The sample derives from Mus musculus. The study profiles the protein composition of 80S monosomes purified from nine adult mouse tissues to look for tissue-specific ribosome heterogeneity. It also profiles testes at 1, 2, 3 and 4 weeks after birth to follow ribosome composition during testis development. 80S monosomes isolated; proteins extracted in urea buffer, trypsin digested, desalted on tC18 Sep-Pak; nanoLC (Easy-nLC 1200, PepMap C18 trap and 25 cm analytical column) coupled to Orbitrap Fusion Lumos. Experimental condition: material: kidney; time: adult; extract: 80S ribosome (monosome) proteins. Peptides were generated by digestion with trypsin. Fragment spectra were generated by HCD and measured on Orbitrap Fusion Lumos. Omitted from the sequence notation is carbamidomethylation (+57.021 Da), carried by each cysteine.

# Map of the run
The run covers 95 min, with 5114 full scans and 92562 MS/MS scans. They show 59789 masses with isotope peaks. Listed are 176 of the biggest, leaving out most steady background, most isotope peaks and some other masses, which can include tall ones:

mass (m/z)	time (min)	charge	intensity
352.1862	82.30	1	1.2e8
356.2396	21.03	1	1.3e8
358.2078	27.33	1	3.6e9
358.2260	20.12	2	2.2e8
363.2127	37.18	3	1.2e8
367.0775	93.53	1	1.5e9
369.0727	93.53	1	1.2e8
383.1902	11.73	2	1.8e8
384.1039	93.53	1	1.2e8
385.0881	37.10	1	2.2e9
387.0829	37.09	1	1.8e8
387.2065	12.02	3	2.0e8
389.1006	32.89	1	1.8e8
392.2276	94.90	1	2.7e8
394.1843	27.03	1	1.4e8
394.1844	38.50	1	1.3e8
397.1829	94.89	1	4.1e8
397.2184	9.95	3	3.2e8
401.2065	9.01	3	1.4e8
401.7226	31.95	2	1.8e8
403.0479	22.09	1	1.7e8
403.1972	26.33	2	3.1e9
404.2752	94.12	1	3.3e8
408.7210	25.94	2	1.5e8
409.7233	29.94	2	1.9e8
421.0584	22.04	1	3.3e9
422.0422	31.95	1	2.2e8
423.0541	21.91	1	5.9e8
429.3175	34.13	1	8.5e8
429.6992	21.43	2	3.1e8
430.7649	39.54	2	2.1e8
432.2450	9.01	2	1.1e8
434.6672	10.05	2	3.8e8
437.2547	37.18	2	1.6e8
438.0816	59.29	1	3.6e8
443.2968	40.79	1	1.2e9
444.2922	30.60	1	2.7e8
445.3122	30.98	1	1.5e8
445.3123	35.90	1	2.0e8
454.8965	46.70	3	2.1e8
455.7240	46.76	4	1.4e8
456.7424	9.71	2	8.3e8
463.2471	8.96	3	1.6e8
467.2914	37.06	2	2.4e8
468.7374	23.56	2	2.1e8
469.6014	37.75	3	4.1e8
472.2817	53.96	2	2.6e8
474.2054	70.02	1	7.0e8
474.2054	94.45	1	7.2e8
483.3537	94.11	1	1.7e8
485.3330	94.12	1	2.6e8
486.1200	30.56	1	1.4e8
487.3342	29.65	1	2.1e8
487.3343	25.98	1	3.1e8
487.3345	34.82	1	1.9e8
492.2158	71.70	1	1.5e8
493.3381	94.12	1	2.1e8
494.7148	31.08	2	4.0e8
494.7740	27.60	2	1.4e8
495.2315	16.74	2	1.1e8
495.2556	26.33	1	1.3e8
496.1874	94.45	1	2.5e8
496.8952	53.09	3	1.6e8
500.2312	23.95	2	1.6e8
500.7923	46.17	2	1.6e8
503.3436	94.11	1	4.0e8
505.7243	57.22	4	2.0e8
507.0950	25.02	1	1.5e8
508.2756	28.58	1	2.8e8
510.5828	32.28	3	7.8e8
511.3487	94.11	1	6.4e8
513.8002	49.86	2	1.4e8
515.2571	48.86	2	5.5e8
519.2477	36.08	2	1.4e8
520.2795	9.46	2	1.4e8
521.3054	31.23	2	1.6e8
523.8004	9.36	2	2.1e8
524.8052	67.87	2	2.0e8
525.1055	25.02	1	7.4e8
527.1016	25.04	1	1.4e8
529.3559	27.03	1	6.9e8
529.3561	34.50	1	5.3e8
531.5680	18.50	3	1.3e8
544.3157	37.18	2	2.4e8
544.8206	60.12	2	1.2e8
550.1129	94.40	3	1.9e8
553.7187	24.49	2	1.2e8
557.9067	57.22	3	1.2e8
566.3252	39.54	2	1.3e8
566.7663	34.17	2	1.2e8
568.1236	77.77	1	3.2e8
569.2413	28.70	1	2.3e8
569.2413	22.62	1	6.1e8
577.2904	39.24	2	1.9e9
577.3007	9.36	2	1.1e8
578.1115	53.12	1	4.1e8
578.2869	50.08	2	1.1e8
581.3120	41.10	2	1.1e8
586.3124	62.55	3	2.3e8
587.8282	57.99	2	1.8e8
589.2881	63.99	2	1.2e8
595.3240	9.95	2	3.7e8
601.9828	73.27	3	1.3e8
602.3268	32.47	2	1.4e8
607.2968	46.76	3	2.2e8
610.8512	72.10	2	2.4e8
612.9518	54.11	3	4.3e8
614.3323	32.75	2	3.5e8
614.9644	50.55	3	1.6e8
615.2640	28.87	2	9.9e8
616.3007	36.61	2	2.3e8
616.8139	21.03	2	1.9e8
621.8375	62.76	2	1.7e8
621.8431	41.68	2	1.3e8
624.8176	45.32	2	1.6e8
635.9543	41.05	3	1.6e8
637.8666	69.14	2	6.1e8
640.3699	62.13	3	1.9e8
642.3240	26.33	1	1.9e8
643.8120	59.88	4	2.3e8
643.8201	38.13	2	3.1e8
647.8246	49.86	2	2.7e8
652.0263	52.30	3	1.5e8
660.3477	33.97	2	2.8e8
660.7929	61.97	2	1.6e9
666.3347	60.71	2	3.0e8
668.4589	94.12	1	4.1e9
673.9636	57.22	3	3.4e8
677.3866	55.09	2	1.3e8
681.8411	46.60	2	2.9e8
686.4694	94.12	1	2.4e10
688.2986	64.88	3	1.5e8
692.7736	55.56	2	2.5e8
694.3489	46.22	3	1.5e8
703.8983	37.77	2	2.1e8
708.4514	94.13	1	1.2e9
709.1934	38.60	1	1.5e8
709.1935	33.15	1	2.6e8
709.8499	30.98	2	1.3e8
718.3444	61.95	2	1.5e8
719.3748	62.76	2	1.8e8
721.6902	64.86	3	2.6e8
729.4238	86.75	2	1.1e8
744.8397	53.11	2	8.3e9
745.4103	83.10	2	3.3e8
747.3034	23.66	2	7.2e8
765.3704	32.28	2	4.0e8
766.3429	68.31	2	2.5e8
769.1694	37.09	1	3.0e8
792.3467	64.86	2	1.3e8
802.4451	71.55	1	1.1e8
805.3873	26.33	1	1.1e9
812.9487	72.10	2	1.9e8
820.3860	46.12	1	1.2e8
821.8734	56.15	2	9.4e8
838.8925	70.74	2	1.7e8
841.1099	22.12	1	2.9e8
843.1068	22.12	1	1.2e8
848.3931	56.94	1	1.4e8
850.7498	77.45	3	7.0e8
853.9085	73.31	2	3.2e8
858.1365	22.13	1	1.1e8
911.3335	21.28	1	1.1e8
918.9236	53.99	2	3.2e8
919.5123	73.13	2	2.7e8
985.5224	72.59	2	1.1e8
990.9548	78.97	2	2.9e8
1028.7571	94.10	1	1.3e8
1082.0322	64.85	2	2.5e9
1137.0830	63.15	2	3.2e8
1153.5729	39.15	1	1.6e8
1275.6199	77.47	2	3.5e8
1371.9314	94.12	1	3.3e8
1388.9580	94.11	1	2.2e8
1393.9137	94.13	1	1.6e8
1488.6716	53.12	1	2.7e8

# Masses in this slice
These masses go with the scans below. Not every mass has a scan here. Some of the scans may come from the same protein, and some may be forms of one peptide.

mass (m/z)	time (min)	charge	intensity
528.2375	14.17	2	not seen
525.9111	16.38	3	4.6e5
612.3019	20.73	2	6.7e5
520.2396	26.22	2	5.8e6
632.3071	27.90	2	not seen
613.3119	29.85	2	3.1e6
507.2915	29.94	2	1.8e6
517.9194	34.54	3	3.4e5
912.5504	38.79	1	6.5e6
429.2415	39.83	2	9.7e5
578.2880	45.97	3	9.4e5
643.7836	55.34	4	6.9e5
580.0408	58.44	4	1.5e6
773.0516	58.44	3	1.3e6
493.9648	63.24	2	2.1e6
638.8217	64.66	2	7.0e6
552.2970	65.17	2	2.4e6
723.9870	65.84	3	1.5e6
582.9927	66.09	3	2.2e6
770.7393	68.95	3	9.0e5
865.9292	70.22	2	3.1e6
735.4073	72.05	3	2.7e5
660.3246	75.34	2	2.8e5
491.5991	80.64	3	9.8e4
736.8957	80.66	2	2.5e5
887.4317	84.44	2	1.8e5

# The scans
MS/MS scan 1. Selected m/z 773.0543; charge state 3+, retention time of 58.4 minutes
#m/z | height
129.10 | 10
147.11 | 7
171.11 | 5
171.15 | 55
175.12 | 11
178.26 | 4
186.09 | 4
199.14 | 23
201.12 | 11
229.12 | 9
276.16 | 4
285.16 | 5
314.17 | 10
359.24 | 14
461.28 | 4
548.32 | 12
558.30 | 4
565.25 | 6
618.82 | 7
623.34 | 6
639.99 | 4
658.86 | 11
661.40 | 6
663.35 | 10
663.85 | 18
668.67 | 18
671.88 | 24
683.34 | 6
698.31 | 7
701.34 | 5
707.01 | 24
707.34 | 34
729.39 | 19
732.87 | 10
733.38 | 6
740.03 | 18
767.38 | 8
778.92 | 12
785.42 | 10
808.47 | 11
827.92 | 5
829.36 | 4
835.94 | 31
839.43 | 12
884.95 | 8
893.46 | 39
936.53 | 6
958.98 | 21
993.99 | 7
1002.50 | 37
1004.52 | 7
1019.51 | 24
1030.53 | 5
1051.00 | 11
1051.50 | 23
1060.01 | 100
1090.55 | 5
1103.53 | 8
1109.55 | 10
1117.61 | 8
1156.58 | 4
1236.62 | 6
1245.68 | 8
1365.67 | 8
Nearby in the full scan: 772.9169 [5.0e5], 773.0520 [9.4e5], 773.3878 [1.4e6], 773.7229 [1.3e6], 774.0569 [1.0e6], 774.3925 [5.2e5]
Best match: VVDSMDNVDKVVQEREDALR
ID confidence: very strong
Competing matches: none
From: Large ribosomal subunit protein uL29m (Mrpl47, Q8K2Y7)
Peak annotations: a2 = 171.15 | y1 = 175.12 | b2 = 199.14 | b3 = 314.17 | y3 = 359.24 | y9++ = 558.30 | y17+++ = 668.67 | y11++ = 671.88 | y18+++ = 707.01 | y18+++ 13C = 707.34 | y12++ = 729.39 | y19+++ = 740.03 | precursor-NH3+++ = 767.38 | y13++ = 778.92 | y14++ = 835.94 | y15-NH3++ = 884.95 | y15++ = 893.46 | y16++ = 958.98 | y17-NH3++ = 993.99 | y17++ = 1002.50 | y18-H2O++ = 1051.00 | y18-NH3++ = 1051.50 | y18++ = 1060.01 | y19++ = 1109.55

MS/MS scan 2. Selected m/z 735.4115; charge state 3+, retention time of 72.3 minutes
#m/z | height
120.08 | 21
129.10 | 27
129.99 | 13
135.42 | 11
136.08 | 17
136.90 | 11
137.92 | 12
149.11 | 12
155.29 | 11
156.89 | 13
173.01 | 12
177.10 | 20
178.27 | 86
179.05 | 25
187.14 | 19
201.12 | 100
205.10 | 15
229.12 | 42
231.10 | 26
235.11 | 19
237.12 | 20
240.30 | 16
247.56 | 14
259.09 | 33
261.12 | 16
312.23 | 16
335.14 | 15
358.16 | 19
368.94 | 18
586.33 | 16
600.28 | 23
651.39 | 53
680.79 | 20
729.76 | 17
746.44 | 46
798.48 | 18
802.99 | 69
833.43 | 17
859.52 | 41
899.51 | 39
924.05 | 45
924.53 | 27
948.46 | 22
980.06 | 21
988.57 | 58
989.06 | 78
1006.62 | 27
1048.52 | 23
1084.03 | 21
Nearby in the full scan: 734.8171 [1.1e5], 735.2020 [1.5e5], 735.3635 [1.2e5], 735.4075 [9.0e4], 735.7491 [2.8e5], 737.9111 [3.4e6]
Best match: DIEEIIDELKAGKVPKPGPR
ID confidence: strong
Competing matches: none
From: NADH dehydrogenase [ubiquinone] flavoprotein 2, mitochondrial (Ndufv2, Q9D6J6)
Peak annotations: a2 = 201.12 | b2 = 229.12 | int. EE-CO = 231.10 | int. EE = 259.09 | b3 = 358.16 | b5 = 600.28 | y6 = 651.39 | y14++ = 746.44 | y15++ = 802.99 | y16++ = 859.52 | y17++ = 924.05 | y18-NH3++ = 980.06 | y18++ = 988.57 | y10 = 1006.62

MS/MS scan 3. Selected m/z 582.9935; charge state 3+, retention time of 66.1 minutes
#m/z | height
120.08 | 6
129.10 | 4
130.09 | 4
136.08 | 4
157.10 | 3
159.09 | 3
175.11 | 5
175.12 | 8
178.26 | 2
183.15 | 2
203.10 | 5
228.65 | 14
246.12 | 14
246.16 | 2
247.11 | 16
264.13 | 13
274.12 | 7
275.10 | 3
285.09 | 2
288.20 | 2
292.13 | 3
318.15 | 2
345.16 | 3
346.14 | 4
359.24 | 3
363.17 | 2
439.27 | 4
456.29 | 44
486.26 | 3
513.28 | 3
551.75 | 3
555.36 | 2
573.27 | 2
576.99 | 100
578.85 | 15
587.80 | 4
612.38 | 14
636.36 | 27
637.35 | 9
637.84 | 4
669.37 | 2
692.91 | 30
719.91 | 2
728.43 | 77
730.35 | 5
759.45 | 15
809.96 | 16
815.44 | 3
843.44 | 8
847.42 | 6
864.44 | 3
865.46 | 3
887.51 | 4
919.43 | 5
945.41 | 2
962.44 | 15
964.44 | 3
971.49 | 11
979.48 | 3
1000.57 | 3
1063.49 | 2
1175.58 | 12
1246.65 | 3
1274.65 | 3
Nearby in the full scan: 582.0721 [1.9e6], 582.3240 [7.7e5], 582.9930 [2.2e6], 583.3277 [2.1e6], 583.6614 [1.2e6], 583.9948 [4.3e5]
Best match: QYALDRIQFGVPLAR
ID confidence: very strong
Competing matches: none
From: Glutaryl-CoA dehydrogenase, mitochondrial (Gcdh, Q60759)
Peak annotations: F immonium = 120.08 | int. GV-CO = 129.10 | Y immonium = 136.08 | int. GV = 157.10 | y1 = 175.12 | y4++ = 228.65 | y2 = 246.16 | a2 = 264.13 | b2-H2O = 274.12 | b2-NH3 = 275.10 | b2 = 292.13 | b3-H2O = 345.16 | b3-NH3 = 346.14 | y3 = 359.24 | b3 = 363.17 | y4-NH3 = 439.27 | y4 = 456.29 | int. DRIQ = 513.28 | y5 = 555.36 | b5-H2O = 573.27 | precursor-H2O+++ = 576.99 | y10++ = 578.85 | b10-H2O++ = 587.80 | y6 = 612.38 | y11++ = 636.36 | y12++ = 692.91 | y13-NH3++ = 719.91 | y13++ = 728.43 | b6-NH3 = 730.35 | y7 = 759.45 | y14++ = 809.96 | b7-NH3 = 843.44 | y8 = 887.51 | b8-NH3 = 971.49 | b10-NH3 = 1175.58 | b11-NH3 = 1274.65

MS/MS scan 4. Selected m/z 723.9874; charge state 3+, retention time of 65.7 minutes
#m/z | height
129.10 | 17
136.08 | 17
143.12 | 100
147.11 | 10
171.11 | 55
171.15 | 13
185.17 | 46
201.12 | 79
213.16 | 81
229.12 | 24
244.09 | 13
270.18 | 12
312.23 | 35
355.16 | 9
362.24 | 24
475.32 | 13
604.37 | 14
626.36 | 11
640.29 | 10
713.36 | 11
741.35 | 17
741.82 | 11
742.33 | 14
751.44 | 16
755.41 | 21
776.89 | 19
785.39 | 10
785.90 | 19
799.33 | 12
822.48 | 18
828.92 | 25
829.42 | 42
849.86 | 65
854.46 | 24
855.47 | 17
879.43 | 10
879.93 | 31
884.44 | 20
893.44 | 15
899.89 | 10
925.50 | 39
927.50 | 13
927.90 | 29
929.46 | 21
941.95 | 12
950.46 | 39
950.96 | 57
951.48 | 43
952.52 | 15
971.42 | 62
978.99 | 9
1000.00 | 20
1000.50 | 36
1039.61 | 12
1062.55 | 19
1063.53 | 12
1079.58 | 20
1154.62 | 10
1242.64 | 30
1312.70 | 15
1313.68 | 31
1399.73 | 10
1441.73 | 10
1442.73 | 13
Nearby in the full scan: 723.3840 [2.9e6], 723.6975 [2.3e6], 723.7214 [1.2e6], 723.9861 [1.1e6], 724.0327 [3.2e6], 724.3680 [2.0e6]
Best match: DLSGVTDCMEHALTACHPR
ID confidence: strong
Competing matches: none
From: Retinol dehydrogenase 16 (Rdh16, O54909)
Peak annotations: a2 = 201.12 | b2 = 229.12 | b4-H2O = 355.16 | y5 = 640.29 | y6 = 741.35 | y12++ = 741.82 | y12++ 13C = 742.33 | y13++ = 799.33 | y14++ = 849.86 | y16++ = 927.90 | y17++ = 971.42
Apparently also in the isolation window: GIVDQSQQAYQEAFEISKK (3+, m/z 723.70): y1 = 147.11 | b2 = 171.11 | b3 = 270.18 | y3 = 362.24 | y4 = 475.32 | y6 = 751.44 | y10 = 1242.64 | y11 = 1313.68 | y12 = 1441.73

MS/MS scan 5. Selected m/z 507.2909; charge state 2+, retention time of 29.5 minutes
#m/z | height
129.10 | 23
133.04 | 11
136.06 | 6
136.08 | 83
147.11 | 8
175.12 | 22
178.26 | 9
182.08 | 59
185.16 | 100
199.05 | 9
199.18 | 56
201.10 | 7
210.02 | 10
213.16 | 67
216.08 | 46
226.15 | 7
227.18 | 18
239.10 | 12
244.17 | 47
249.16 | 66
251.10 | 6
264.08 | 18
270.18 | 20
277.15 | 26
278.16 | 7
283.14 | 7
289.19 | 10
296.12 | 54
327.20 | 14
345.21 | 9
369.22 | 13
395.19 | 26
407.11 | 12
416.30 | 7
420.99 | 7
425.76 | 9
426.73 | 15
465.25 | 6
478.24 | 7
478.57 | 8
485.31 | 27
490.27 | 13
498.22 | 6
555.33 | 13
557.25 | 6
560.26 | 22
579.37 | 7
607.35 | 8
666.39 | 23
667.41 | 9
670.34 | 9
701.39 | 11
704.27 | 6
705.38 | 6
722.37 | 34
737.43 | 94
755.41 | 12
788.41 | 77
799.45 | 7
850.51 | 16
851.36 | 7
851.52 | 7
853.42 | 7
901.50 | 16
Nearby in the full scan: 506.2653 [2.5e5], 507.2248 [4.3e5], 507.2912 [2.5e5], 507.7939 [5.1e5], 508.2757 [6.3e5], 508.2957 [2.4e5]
Best match: YLASYLKR
ID confidence: very strong
Competing matches: none
From: Retinol dehydrogenase 16 (Rdh16, O54909)
Peak annotations: Y immonium = 136.08 | y1 = 175.12 | a2 = 249.16 | b2 = 277.15 | y6++ = 369.22 | y3 = 416.30 | y7++ = 425.76 | y4 = 579.37 | y5 = 666.39 | y6 = 737.43 | y7 = 850.51
Apparently also in the isolation window: LLSTDPVAAK (2+, m/z 507.79): y1 = 147.11 | b2 = 227.18 | y3 = 289.19 | y5 = 485.31 | y7 = 701.39 | y8 = 788.41 | y9 = 901.50

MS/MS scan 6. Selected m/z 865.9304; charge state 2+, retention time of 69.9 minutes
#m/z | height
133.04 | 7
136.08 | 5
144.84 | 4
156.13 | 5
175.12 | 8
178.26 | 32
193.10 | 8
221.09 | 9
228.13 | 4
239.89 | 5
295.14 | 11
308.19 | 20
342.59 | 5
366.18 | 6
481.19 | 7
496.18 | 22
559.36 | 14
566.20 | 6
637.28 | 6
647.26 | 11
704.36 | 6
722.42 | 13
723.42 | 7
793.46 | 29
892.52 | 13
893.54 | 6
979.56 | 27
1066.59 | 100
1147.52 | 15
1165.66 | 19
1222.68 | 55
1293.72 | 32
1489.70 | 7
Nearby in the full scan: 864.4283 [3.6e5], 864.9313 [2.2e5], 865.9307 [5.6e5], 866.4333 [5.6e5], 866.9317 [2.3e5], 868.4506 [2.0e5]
Best match: GYGCAGVSSVAYGLLTR
ID confidence: very strong
Competing matches: none
From: Glutaryl-CoA dehydrogenase, mitochondrial (Gcdh, Q60759)
Peak annotations: C(cam) immonium = 133.04 | Y immonium = 136.08 | y1 = 175.12 | a2 = 193.10 | b2 = 221.09 | int. AGV = 228.13 | y5 = 559.36 | b6 = 566.20 | b7-H2O = 647.26 | y6 = 722.42 | y7 = 793.46 | y8 = 892.52 | y9 = 979.56 | y10 = 1066.59 | y11 = 1165.66 | y12 = 1222.68 | y13 = 1293.72

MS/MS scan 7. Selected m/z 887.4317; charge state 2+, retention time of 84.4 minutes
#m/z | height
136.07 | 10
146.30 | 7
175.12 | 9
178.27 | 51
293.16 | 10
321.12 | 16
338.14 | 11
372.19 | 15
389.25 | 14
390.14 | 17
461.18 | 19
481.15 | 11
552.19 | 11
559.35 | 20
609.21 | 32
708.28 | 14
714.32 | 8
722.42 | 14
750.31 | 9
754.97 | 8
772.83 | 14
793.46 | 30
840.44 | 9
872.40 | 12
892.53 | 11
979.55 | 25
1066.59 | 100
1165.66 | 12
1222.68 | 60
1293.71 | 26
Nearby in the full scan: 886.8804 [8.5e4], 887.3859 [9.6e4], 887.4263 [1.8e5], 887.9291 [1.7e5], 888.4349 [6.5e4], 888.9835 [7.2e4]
Compared with scan 6, this peptide measures about 43.00 Da heavier. Shared peaks include scan 6's y6, y7, y8, y9, y10, y11, y12 and y13. Moved by the same mass: that scan's b6 to 609.21.
Best match: (carb)-GYGCAGVSSVAYGLLTR
ID confidence: strong
Competing matches: none
From: Glutaryl-CoA dehydrogenase, mitochondrial (Gcdh, Q60759)
Peak annotations: Y immonium = 136.07 | y1 = 175.12 | b3 = 321.12 | y3 = 389.25 | b4 = 481.15 | b5 = 552.19 | y5 = 559.35 | b6 = 609.21 | b7 = 708.28 | y6 = 722.42 | y7 = 793.46 | y8 = 892.53 | y9 = 979.55 | y10 = 1066.59 | y11 = 1165.66 | y12 = 1222.68 | y13 = 1293.71

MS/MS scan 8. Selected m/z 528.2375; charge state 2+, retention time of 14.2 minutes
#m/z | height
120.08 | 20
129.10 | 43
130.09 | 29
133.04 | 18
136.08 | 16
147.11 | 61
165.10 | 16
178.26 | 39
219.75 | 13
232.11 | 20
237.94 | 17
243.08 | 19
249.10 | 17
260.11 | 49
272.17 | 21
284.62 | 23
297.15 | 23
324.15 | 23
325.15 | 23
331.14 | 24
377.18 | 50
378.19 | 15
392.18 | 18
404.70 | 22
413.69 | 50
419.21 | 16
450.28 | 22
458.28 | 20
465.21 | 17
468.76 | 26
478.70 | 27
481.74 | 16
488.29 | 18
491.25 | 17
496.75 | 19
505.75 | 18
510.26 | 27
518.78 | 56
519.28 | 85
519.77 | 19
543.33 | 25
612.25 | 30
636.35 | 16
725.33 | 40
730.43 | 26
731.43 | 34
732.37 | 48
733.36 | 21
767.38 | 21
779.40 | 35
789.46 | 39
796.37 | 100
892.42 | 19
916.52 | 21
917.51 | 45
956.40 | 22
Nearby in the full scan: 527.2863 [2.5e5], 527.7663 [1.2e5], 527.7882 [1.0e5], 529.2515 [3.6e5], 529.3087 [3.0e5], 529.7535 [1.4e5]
Best match: VCALM(ox)SCAK
ID confidence: very strong
Competing matches: none
From: Aldo-keto reductase family 1 member B1 (Akr1b1, P45376)
Peak annotations: y1-H2O = 129.10 | y1-NH3 = 130.09 | C(cam) immonium = 133.04 | y1 = 147.11 | a2 = 232.11 | b2 = 260.11 | b3 = 331.14 | y3 = 378.19 | y4 = 465.21 | y8++ = 478.70 | y5 = 612.25 | y6 = 725.33 | y7-CH4SO = 732.37 | y7 = 796.37 | y8 = 956.40

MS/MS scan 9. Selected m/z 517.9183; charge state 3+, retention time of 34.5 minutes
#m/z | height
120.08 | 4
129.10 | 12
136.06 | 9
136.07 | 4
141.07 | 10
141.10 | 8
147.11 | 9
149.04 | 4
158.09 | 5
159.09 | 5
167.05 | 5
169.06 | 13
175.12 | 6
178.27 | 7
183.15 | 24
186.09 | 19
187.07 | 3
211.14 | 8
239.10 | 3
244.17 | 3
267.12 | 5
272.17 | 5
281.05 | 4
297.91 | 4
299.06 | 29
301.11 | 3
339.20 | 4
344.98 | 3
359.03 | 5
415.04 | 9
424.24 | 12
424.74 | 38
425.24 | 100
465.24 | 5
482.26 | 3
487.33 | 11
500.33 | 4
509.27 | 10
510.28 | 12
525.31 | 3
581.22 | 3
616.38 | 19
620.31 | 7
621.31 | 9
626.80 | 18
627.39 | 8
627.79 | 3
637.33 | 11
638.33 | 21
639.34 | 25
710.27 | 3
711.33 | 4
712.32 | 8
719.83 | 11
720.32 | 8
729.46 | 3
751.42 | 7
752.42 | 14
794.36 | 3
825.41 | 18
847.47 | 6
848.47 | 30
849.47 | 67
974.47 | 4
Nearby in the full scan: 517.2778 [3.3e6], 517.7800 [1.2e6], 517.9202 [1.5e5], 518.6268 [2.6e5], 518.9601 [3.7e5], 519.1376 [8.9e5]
Best match: LWCTFHDKSMVK
ID confidence: strong
Competing matches: none
From: Aldo-keto reductase family 1 member B1 (Akr1b1, P45376)
Peak annotations: F immonium = 120.08 | y1-H2O = 129.10 | y1 = 147.11 | W immonium = 159.09 | a2 = 272.17 | y10++ = 626.80 | y11-NH3++ = 711.33 | y11++ = 719.83 | y8-NH3 = 974.47

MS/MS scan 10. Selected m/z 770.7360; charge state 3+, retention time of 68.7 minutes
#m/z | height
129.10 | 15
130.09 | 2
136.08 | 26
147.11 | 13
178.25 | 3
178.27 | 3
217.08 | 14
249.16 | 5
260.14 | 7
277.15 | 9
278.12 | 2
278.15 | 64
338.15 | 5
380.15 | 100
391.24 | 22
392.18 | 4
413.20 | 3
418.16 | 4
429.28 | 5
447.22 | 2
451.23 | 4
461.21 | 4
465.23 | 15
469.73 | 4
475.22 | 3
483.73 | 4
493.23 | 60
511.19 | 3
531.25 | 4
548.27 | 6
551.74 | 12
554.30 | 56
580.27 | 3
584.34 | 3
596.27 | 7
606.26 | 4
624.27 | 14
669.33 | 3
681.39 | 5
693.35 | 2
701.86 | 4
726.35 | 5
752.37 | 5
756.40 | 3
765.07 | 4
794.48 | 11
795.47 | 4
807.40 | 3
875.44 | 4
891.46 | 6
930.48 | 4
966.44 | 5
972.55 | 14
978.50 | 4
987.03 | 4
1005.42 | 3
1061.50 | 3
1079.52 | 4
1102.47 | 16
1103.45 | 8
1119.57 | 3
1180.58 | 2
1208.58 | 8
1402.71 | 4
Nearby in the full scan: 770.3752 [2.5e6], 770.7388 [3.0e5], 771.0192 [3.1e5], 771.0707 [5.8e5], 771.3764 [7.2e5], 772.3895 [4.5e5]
Best match: (ac)-ASHLELNNGTKMPTLGLGTWK
ID confidence: strong
Competing matches: none
From: Aldo-keto reductase family 1 member B1 (Akr1b1, P45376)
Peak annotations: y1-H2O = 129.10 | y1-NH3 = 130.09 | y1 = 147.11 | b3 = 338.15 | b4 = 451.23 | b10-H2O++ = 531.25 | b5 = 580.27 | b6 = 693.35 | precursor-NH3+++ = 765.07 | b7 = 807.40 | y17++ = 930.48 | y9 = 972.55 | y18-NH3++ = 978.50 | y18++ = 987.03 | b10-H2O = 1061.50 | b10 = 1079.52

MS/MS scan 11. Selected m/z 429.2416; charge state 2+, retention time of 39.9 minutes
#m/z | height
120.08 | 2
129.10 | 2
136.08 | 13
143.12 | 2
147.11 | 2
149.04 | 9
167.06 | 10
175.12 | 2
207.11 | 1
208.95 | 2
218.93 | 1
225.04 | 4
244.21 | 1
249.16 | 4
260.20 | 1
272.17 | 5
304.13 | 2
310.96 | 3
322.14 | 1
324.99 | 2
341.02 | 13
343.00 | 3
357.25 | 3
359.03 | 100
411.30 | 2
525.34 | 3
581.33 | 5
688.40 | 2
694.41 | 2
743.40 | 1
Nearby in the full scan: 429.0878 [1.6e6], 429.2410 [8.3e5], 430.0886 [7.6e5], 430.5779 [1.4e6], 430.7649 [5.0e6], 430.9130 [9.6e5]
Against scan 5, this peptide measures about 156.10 Da lighter. Shifted by that mass: scan 5's y3 to 260.20 (y2 here), y6 to 581.33 (y5 here), y7 to 694.41 (y6 here).
Best match: YLASYLK
ID confidence: strong
Competing matches: none
From: Retinol dehydrogenase 16 (Rdh16, O54909)
Peak annotations: y1-H2O = 129.10 | Y immonium = 136.08 | y1 = 147.11 | a2 = 249.16 | y2 = 260.20 | y5 = 581.33 | y6 = 694.41

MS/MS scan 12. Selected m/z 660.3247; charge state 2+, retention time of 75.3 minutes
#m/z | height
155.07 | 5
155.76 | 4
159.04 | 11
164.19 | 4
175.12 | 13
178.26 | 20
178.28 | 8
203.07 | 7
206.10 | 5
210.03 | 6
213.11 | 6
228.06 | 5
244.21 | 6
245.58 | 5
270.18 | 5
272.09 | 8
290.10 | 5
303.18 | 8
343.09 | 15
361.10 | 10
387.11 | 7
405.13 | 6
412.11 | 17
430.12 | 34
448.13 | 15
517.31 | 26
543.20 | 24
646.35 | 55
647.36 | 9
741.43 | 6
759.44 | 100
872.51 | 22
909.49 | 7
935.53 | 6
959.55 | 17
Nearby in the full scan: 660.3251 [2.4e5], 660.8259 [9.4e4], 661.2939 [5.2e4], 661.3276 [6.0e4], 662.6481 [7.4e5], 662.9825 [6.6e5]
Best match: (carb)-DSDSILETLQR
ID confidence: strong
Competing matches: none
From: NADH dehydrogenase [ubiquinone] flavoprotein 2, mitochondrial (Ndufv2, Q9D6J6)
Peak annotations: b1 = 159.04 | y1 = 175.12 | int. SD = 203.07 | b2-H2O = 228.06 | int. SDS-H2O = 272.09 | int. SDS = 290.10 | y2 = 303.18 | b3-H2O = 343.09 | b3 = 361.10 | b4-H2O = 430.12 | b4 = 448.13 | y4 = 517.31 | b5-H2O = 543.20 | y5 = 646.35 | y6-H2O = 741.43 | y6 = 759.44 | y7 = 872.51 | y8 = 959.55

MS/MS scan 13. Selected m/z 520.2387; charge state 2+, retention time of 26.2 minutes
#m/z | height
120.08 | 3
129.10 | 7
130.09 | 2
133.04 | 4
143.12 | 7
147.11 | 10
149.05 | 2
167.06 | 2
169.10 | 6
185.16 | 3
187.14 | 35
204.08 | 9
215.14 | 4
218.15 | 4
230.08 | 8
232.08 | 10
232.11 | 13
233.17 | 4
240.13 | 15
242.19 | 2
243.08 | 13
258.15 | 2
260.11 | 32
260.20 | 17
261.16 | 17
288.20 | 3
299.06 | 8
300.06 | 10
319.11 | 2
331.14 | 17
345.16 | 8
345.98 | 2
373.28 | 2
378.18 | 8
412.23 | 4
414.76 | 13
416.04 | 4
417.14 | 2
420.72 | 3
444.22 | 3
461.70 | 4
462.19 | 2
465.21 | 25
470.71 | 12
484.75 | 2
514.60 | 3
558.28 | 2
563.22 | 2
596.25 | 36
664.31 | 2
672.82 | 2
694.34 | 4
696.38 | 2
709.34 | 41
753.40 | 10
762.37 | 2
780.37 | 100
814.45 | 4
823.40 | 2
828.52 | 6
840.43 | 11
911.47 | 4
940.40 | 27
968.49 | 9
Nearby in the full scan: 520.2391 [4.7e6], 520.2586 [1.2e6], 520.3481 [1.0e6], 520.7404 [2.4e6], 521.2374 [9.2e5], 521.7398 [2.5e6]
Against scan 8, this peptide measures about 16.00 Da lighter. The peaks in common include that scan's b2, b3, y1, y3 and y4. Shifted by that mass, divided by the ion's charge: scan 8's y5 to 596.25, y6 to 709.34, y7 to 780.37, y8 to 940.40, y8++ to 470.71.
Best match: VCALMSCAK
ID confidence: very strong
Competing matches: none
From: Aldo-keto reductase family 1 member B1 (Akr1b1, P45376)
Peak annotations: y1-H2O = 129.10 | y1-NH3 = 130.09 | C(cam) immonium = 133.04 | y1 = 147.11 | int. CA-CO = 204.08 | y2 = 218.15 | int. CA = 232.08 | a2 = 232.11 | b2 = 260.11 | int. SCA = 319.11 | b3 = 331.14 | int. CAL = 345.16 | y3 = 378.18 | b4 = 444.22 | y8-H2O++ = 461.70 | y8-NH3++ = 462.19 | y4 = 465.21 | y8++ = 470.71 | y5 = 596.25 | y6 = 709.34 | y7-H2O = 762.37 | y7 = 780.37 | y8 = 940.40

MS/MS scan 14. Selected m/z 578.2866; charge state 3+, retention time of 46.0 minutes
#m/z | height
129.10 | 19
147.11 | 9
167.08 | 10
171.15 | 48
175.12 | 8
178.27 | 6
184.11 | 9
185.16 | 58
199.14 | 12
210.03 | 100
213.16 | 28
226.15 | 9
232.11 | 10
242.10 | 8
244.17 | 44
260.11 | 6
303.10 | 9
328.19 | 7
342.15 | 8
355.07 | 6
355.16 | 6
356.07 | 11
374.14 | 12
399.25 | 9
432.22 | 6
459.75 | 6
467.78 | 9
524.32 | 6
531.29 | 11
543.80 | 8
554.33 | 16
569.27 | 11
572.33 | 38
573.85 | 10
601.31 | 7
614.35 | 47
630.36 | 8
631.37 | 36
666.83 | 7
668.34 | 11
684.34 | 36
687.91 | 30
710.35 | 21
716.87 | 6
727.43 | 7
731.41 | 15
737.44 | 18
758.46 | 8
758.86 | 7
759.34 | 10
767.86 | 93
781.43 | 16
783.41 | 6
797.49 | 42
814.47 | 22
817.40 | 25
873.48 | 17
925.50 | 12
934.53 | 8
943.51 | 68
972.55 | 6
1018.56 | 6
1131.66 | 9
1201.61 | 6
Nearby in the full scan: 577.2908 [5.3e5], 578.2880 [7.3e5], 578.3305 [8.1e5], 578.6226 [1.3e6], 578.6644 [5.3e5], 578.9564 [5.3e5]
Compared with scan 1, this peptide measures about 584.30 Da lighter. Shared peaks include scan 1's b2 and y1. Shifted by that mass, divided by the ion's charge: that scan's y14++ to 543.80 (y9++ here), y15++ to 601.31 (y10++ here), y16++ to 666.83 (y11++ here), y17++ to 710.35 (y12++ here), y18++ to 767.86 (y13++ here).
Best match: VVDSMDNVDKVVQER
ID confidence: very strong
Competing matches: none
From: Large ribosomal subunit protein uL29m (Mrpl47, Q8K2Y7)
Peak annotations: a2 = 171.15 | y1 = 175.12 | b2 = 199.14 | y3 = 432.22 | y4 = 531.29 | y9++ = 543.80 | y10++ = 601.31 | y5 = 630.36 | y11++ = 666.83 | y12++ = 710.35 | y6 = 758.46 | y13-H2O++ = 758.86 | y13-NH3++ = 759.34 | y13++ = 767.86 | y14++ = 817.40 | y7 = 873.48 | y8 = 972.55 | y10 = 1201.61
Apparently also in the isolation window: LVESLPQEIK (2+, m/z 578.33): y1 = 147.11 | b2 = 213.16 | y5 = 614.35 | y6 = 727.43 | y7 = 814.47 | y8 = 943.51

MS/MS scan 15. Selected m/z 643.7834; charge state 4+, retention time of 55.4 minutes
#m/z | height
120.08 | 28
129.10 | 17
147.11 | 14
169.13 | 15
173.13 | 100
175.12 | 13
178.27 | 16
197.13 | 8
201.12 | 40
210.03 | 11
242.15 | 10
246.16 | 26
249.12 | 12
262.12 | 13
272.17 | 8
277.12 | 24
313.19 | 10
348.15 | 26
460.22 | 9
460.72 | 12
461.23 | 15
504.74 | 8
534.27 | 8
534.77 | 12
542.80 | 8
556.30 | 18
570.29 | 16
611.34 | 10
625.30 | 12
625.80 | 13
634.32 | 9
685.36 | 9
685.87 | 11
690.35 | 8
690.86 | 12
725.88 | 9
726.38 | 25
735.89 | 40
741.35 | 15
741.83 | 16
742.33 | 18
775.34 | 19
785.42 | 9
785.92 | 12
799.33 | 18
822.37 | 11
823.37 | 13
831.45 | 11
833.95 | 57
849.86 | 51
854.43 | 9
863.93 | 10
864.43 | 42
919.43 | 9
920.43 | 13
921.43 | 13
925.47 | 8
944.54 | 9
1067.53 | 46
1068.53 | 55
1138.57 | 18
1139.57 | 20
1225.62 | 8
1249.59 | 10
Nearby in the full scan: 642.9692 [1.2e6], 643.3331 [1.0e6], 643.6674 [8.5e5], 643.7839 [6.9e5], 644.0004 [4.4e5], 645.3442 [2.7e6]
Against scan 4, the neutral mass is about 402.16 Da heavier. The peaks in common include scan 4's y6, y12++, y13++ and y14++.
Best match: CNKDLSGVTDCMEHALTACHPR
ID confidence: strong
Competing matches: none
From: Retinol dehydrogenase 16 (Rdh16, O54909)
Peak annotations: y1 = 175.12 | y2 = 272.17 | y6 = 741.35 | y12++ = 741.83 | y12++ 13C = 742.33 | b7 = 775.34 | y13++ = 799.33 | y14++ = 849.86 | y7 = 854.43 | y8 = 925.47

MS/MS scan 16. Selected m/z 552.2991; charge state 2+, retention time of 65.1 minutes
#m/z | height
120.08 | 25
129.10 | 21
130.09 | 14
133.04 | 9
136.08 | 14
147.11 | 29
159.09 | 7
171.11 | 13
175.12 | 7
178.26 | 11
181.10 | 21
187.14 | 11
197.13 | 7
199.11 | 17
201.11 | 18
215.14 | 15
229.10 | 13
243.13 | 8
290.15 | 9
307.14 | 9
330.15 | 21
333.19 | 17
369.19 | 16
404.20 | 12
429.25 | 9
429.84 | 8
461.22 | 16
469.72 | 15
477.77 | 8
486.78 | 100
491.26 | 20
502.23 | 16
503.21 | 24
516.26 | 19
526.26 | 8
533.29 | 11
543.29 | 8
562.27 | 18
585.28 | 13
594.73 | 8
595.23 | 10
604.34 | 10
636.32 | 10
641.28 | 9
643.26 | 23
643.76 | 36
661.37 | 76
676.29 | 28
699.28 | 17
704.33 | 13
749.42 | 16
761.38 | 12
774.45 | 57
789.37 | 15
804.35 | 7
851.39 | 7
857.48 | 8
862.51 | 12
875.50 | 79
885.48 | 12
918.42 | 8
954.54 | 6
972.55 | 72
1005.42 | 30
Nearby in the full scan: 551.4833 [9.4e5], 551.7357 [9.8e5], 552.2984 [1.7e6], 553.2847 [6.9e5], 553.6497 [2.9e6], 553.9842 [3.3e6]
Best match: MPTLGLGTWK
ID confidence: very strong
Competing matches: none
From: Aldo-keto reductase family 1 member B1 (Akr1b1, P45376)
Peak annotations: y1-H2O = 129.10 | y1-NH3 = 130.09 | y1 = 147.11 | W immonium = 159.09 | int. LG = 171.11 | int. PT-H2O = 181.10 | int. TL-CO = 187.14 | int. TL-H2O = 197.13 | int. PT = 199.11 | a2 = 201.11 | int. TL = 215.14 | b2 = 229.10 | b3 = 330.15 | y2 = 333.19 | y8-H2O++ = 429.25 | y9++ = 486.78 | y4 = 491.26 | precursor-H2O++ = 543.29 | y5 = 604.34 | y6 = 661.37 | y7 = 774.45 | y8-H2O = 857.48 | y8 = 875.50 | y9-H2O = 954.54 | y9 = 972.55

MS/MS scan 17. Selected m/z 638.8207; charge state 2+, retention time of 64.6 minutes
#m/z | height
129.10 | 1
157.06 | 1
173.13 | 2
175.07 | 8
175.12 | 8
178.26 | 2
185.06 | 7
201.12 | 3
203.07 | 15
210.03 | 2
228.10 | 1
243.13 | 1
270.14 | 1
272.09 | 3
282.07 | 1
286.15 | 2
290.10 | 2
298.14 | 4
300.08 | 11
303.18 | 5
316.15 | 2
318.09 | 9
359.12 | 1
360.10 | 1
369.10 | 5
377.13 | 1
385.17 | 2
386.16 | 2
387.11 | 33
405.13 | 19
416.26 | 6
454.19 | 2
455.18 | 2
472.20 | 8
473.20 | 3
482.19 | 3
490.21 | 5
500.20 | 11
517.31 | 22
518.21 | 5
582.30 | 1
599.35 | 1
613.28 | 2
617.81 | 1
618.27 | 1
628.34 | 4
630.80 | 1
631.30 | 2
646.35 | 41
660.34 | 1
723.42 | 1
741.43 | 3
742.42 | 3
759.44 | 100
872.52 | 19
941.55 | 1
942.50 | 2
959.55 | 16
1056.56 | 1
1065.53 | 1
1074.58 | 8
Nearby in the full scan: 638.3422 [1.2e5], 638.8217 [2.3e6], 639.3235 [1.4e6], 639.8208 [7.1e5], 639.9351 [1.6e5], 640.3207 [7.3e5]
Compared with scan 12, the neutral mass is about 43.01 Da lighter. Recurring here: that scan's y1, y2, y4, y5, y6, y7 and y8. Moved by the same mass: that scan's b3 to 318.09, b4 to 405.13.
Best match: DSDSILETLQR
ID confidence: very strong
Competing matches: none
From: NADH dehydrogenase [ubiquinone] flavoprotein 2, mitochondrial (Ndufv2, Q9D6J6)
Peak annotations: int. SI-CO = 173.13 | a2 = 175.07 | y1 = 175.12 | b2-H2O = 185.06 | int. SI = 201.12 | b2 = 203.07 | int. LE = 243.13 | y2-NH3 = 286.15 | a3 = 290.10 | int. DSI-H2O = 298.14 | b3-H2O = 300.08 | y2 = 303.18 | int. DSI = 316.15 | b3 = 318.09 | a4 = 377.13 | b4-H2O = 387.11 | b4 = 405.13 | y3 = 416.26 | a5 = 490.21 | b5-H2O = 500.20 | y4 = 517.31 | b5 = 518.21 | b6-H2O = 613.28 | y5-H2O = 628.34 | b6 = 631.30 | y5 = 646.35 | y6-H2O = 741.43 | y6 = 759.44 | y7 = 872.52 | y8-H2O = 941.55 | y8 = 959.55 | y9 = 1074.58

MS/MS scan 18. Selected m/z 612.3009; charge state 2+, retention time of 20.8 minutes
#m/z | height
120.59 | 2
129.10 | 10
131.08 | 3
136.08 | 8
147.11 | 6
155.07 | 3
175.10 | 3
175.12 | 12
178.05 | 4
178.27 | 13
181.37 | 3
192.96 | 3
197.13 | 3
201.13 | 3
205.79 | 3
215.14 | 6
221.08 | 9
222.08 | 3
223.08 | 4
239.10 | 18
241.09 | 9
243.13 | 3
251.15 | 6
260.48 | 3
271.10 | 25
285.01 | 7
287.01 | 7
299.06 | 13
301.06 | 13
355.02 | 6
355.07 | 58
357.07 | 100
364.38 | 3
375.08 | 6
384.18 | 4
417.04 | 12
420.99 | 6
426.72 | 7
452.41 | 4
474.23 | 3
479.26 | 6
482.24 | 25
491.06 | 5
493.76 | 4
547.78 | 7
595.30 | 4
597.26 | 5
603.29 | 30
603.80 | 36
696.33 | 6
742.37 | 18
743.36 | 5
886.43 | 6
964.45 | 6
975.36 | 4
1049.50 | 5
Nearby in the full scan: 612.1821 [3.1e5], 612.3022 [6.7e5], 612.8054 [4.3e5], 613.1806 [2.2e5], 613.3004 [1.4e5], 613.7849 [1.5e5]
Best match: ELERVDSGYR
ID confidence: very strong
Competing matches: none
From: Glutaryl-CoA dehydrogenase, mitochondrial (Gcdh, Q60759)
Peak annotations: Y immonium = 136.08 | y1 = 175.12 | a2 = 215.14 | b2 = 243.13 | y7++ = 426.72 | y4 = 482.24 | y9++ = 547.78 | y5 = 597.26 | precursor-H2O++ = 603.29 | precursor-NH3++ = 603.80 | y6 = 696.33 | b6 = 742.37 | b8 = 886.43 | y8-NH3 = 964.45 | b9 = 1049.50

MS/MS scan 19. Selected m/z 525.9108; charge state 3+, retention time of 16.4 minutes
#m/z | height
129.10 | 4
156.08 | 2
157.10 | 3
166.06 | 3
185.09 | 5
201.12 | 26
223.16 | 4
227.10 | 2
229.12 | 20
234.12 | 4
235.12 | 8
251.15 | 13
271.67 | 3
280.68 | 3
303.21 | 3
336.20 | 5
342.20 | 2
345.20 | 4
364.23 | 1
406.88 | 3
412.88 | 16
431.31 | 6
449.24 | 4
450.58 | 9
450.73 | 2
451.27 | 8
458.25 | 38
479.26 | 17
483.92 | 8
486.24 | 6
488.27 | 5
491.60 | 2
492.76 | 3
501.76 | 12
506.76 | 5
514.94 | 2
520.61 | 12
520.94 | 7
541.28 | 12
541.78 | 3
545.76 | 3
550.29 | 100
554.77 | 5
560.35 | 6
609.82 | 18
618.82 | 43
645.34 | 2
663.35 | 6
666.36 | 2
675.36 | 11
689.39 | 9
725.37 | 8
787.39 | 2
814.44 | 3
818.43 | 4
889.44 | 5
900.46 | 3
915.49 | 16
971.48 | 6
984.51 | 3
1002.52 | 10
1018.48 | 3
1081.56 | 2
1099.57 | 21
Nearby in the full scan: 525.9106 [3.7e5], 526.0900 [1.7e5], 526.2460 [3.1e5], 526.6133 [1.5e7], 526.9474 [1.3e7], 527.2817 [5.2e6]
Best match: no reliable match

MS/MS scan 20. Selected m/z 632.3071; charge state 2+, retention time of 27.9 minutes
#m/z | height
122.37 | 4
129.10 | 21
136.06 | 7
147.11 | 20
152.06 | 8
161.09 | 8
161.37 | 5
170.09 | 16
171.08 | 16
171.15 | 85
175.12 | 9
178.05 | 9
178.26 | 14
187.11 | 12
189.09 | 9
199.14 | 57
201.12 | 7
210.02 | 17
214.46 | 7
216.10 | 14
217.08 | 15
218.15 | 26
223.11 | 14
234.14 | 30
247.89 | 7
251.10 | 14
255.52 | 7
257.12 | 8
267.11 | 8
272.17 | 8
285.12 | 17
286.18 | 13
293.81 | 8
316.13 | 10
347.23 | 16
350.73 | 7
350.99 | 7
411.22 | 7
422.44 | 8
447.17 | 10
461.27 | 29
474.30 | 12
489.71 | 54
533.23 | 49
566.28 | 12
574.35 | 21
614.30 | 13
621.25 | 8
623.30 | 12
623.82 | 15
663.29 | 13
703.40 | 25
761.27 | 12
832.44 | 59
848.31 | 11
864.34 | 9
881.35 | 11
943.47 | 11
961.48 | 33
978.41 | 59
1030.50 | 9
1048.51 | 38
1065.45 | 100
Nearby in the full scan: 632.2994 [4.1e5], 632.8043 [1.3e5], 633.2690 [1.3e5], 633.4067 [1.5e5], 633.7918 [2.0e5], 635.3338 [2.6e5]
Best match: GGTSEEEINLSK
ID confidence: very strong
Competing matches: none
From: Carboxylesterase 1E (Ces1e, Q64176)
Peak annotations: y1-H2O = 129.10 | y1 = 147.11 | b3 = 216.10 | y2 = 234.14 | b4-H2O = 285.12 | y3 = 347.23 | int. TSEE = 447.17 | y4 = 461.27 | y10-H2O++ = 566.28 | y5 = 574.35 | precursor-H2O++ = 623.30 | y6 = 703.40 | y7 = 832.44 | y8-H2O = 943.47 | y8 = 961.48 | y9-H2O = 1030.50 | y9 = 1048.51

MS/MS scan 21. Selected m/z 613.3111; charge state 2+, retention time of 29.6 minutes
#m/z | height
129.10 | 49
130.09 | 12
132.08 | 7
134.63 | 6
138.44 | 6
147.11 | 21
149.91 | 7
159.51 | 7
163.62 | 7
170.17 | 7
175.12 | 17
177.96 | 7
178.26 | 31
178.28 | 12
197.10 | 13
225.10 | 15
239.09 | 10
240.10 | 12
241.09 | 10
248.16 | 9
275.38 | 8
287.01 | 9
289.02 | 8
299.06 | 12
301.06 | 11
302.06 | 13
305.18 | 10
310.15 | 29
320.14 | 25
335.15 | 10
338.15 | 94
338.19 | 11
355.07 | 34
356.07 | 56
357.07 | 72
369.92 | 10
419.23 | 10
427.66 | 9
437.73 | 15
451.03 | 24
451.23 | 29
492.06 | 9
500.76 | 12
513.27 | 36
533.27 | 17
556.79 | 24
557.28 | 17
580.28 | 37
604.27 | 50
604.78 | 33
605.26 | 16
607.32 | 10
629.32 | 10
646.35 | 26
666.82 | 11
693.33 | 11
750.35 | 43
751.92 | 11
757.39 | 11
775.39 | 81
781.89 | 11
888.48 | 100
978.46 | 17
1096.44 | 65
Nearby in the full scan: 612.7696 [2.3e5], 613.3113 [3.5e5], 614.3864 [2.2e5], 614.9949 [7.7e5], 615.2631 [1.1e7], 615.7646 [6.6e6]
Compared with scan 10, the neutral mass is about 1084.58 Da lighter. Shared peaks include scan 10's b3, b4, b5 and y1.
Best match: (ac)-ASHLELNNGTK
ID confidence: very strong
Competing matches: none
From: Aldo-keto reductase family 1 member B1 (Akr1b1, P45376)
Peak annotations: y1-H2O = 129.10 | y1-NH3 = 130.09 | y1 = 147.11 | int. SH-CO = 197.10 | int. SH = 225.10 | y2 = 248.16 | y3 = 305.18 | a3 = 310.15 | b3-H2O = 320.14 | b3 = 338.15 | y4 = 419.23 | b4 = 451.23 | y9++ = 513.27 | y5 = 533.27 | y10++ = 556.79 | b5 = 580.28 | y6-NH3 = 629.32 | y6 = 646.35 | y7-H2O = 757.39 | y7 = 775.39 | y8 = 888.48 | b9 = 978.46

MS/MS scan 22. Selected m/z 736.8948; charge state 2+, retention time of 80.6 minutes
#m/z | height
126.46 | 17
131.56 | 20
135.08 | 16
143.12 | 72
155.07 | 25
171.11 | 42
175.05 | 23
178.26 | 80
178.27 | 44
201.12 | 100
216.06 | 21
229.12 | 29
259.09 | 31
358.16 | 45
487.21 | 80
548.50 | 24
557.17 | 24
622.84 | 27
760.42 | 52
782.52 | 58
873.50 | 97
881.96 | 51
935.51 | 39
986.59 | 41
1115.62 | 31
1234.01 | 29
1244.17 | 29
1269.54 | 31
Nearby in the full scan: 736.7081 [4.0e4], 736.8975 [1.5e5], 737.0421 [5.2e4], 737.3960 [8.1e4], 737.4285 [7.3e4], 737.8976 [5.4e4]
Relative to scan 2, the neutral mass is about 731.44 Da lighter. Shared peaks include scan 2's b2 and b3. Shifted by that mass, divided by the ion's charge: that scan's y18++ to 622.84 (y11++ here).
Best match: DIEEIIDELKAGK
ID confidence: strong
Competing matches: none
From: NADH dehydrogenase [ubiquinone] flavoprotein 2, mitochondrial (Ndufv2, Q9D6J6)
Peak annotations: a2 = 201.12 | b2 = 229.12 | int. EE = 259.09 | b3 = 358.16 | b4 = 487.21 | y11++ = 622.84 | y7 = 760.42 | y8 = 873.50 | y9 = 986.59 | y10 = 1115.62

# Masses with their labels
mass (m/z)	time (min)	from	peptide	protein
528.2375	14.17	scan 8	VCALM(ox)SCAK	Akr1b1
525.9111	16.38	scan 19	unknown	-
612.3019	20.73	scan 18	ELERVDSGYR	Gcdh
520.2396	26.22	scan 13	VCALMSCAK	Akr1b1
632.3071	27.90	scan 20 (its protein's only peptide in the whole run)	GGTSEEEINLSK	Ces1e (rests on one peptide)
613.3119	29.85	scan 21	(ac)-ASHLELNNGTK	Akr1b1
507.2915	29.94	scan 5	YLASYLKR	Rdh16
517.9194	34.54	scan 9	LWCTFHDKSMVK	Akr1b1
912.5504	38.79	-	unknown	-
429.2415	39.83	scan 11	YLASYLK	Rdh16
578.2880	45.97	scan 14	VVDSMDNVDKVVQER	Mrpl47
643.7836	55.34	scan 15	CNKDLSGVTDCMEHALTACHPR	Rdh16
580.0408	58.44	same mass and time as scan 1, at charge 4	VVDSMDNVDKVVQEREDALR	Mrpl47
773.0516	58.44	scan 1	VVDSMDNVDKVVQEREDALR	Mrpl47
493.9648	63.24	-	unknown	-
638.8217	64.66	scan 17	DSDSILETLQR	Ndufv2
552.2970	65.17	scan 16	MPTLGLGTWK	Akr1b1
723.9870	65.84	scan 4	DLSGVTDCMEHALTACHPR	Rdh16
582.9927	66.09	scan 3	QYALDRIQFGVPLAR	Gcdh
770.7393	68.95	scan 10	(ac)-ASHLELNNGTKMPTLGLGTWK	Akr1b1
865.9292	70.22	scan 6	GYGCAGVSSVAYGLLTR	Gcdh
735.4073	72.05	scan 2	DIEEIIDELKAGKVPKPGPR	Ndufv2
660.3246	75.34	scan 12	(carb)-DSDSILETLQR	Ndufv2
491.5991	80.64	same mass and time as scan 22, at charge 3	DIEEIIDELKAGK	Ndufv2
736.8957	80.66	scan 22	DIEEIIDELKAGK	Ndufv2
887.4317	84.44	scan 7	(carb)-GYGCAGVSSVAYGLLTR	Gcdh

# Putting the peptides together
- Scans 1 and 14: 2 peptides of Large ribosomal subunit protein uL29m (Mrpl47, Q8K2Y7). These scans cover residues 137-156 of its 252 residues.
- Scans 2, 12, 17 and 22: 3 peptides of NADH dehydrogenase [ubiquinone] flavoprotein 2, mitochondrial (Ndufv2, Q9D6J6). These scans cover residues 143-153 and 199-218 of its 248 residues.
- Scans 3, 6, 7 and 18: 3 peptides of Glutaryl-CoA dehydrogenase, mitochondrial (Gcdh, Q60759). These scans cover residues 112-138 and 314-328 of its 438 residues.
- Scans 4, 5, 11 and 15: 4 peptides of Retinol dehydrogenase 16 (Rdh16, O54909). These scans cover residues 242-249 and 257-278 of its 317 residues.
- Scans 8, 9, 10, 13, 16 and 21: 5 peptides of Aldo-keto reductase family 1 member B1 (Akr1b1, P45376). These scans cover residues 2-22, 79-90 and 298-306 of its 316 residues.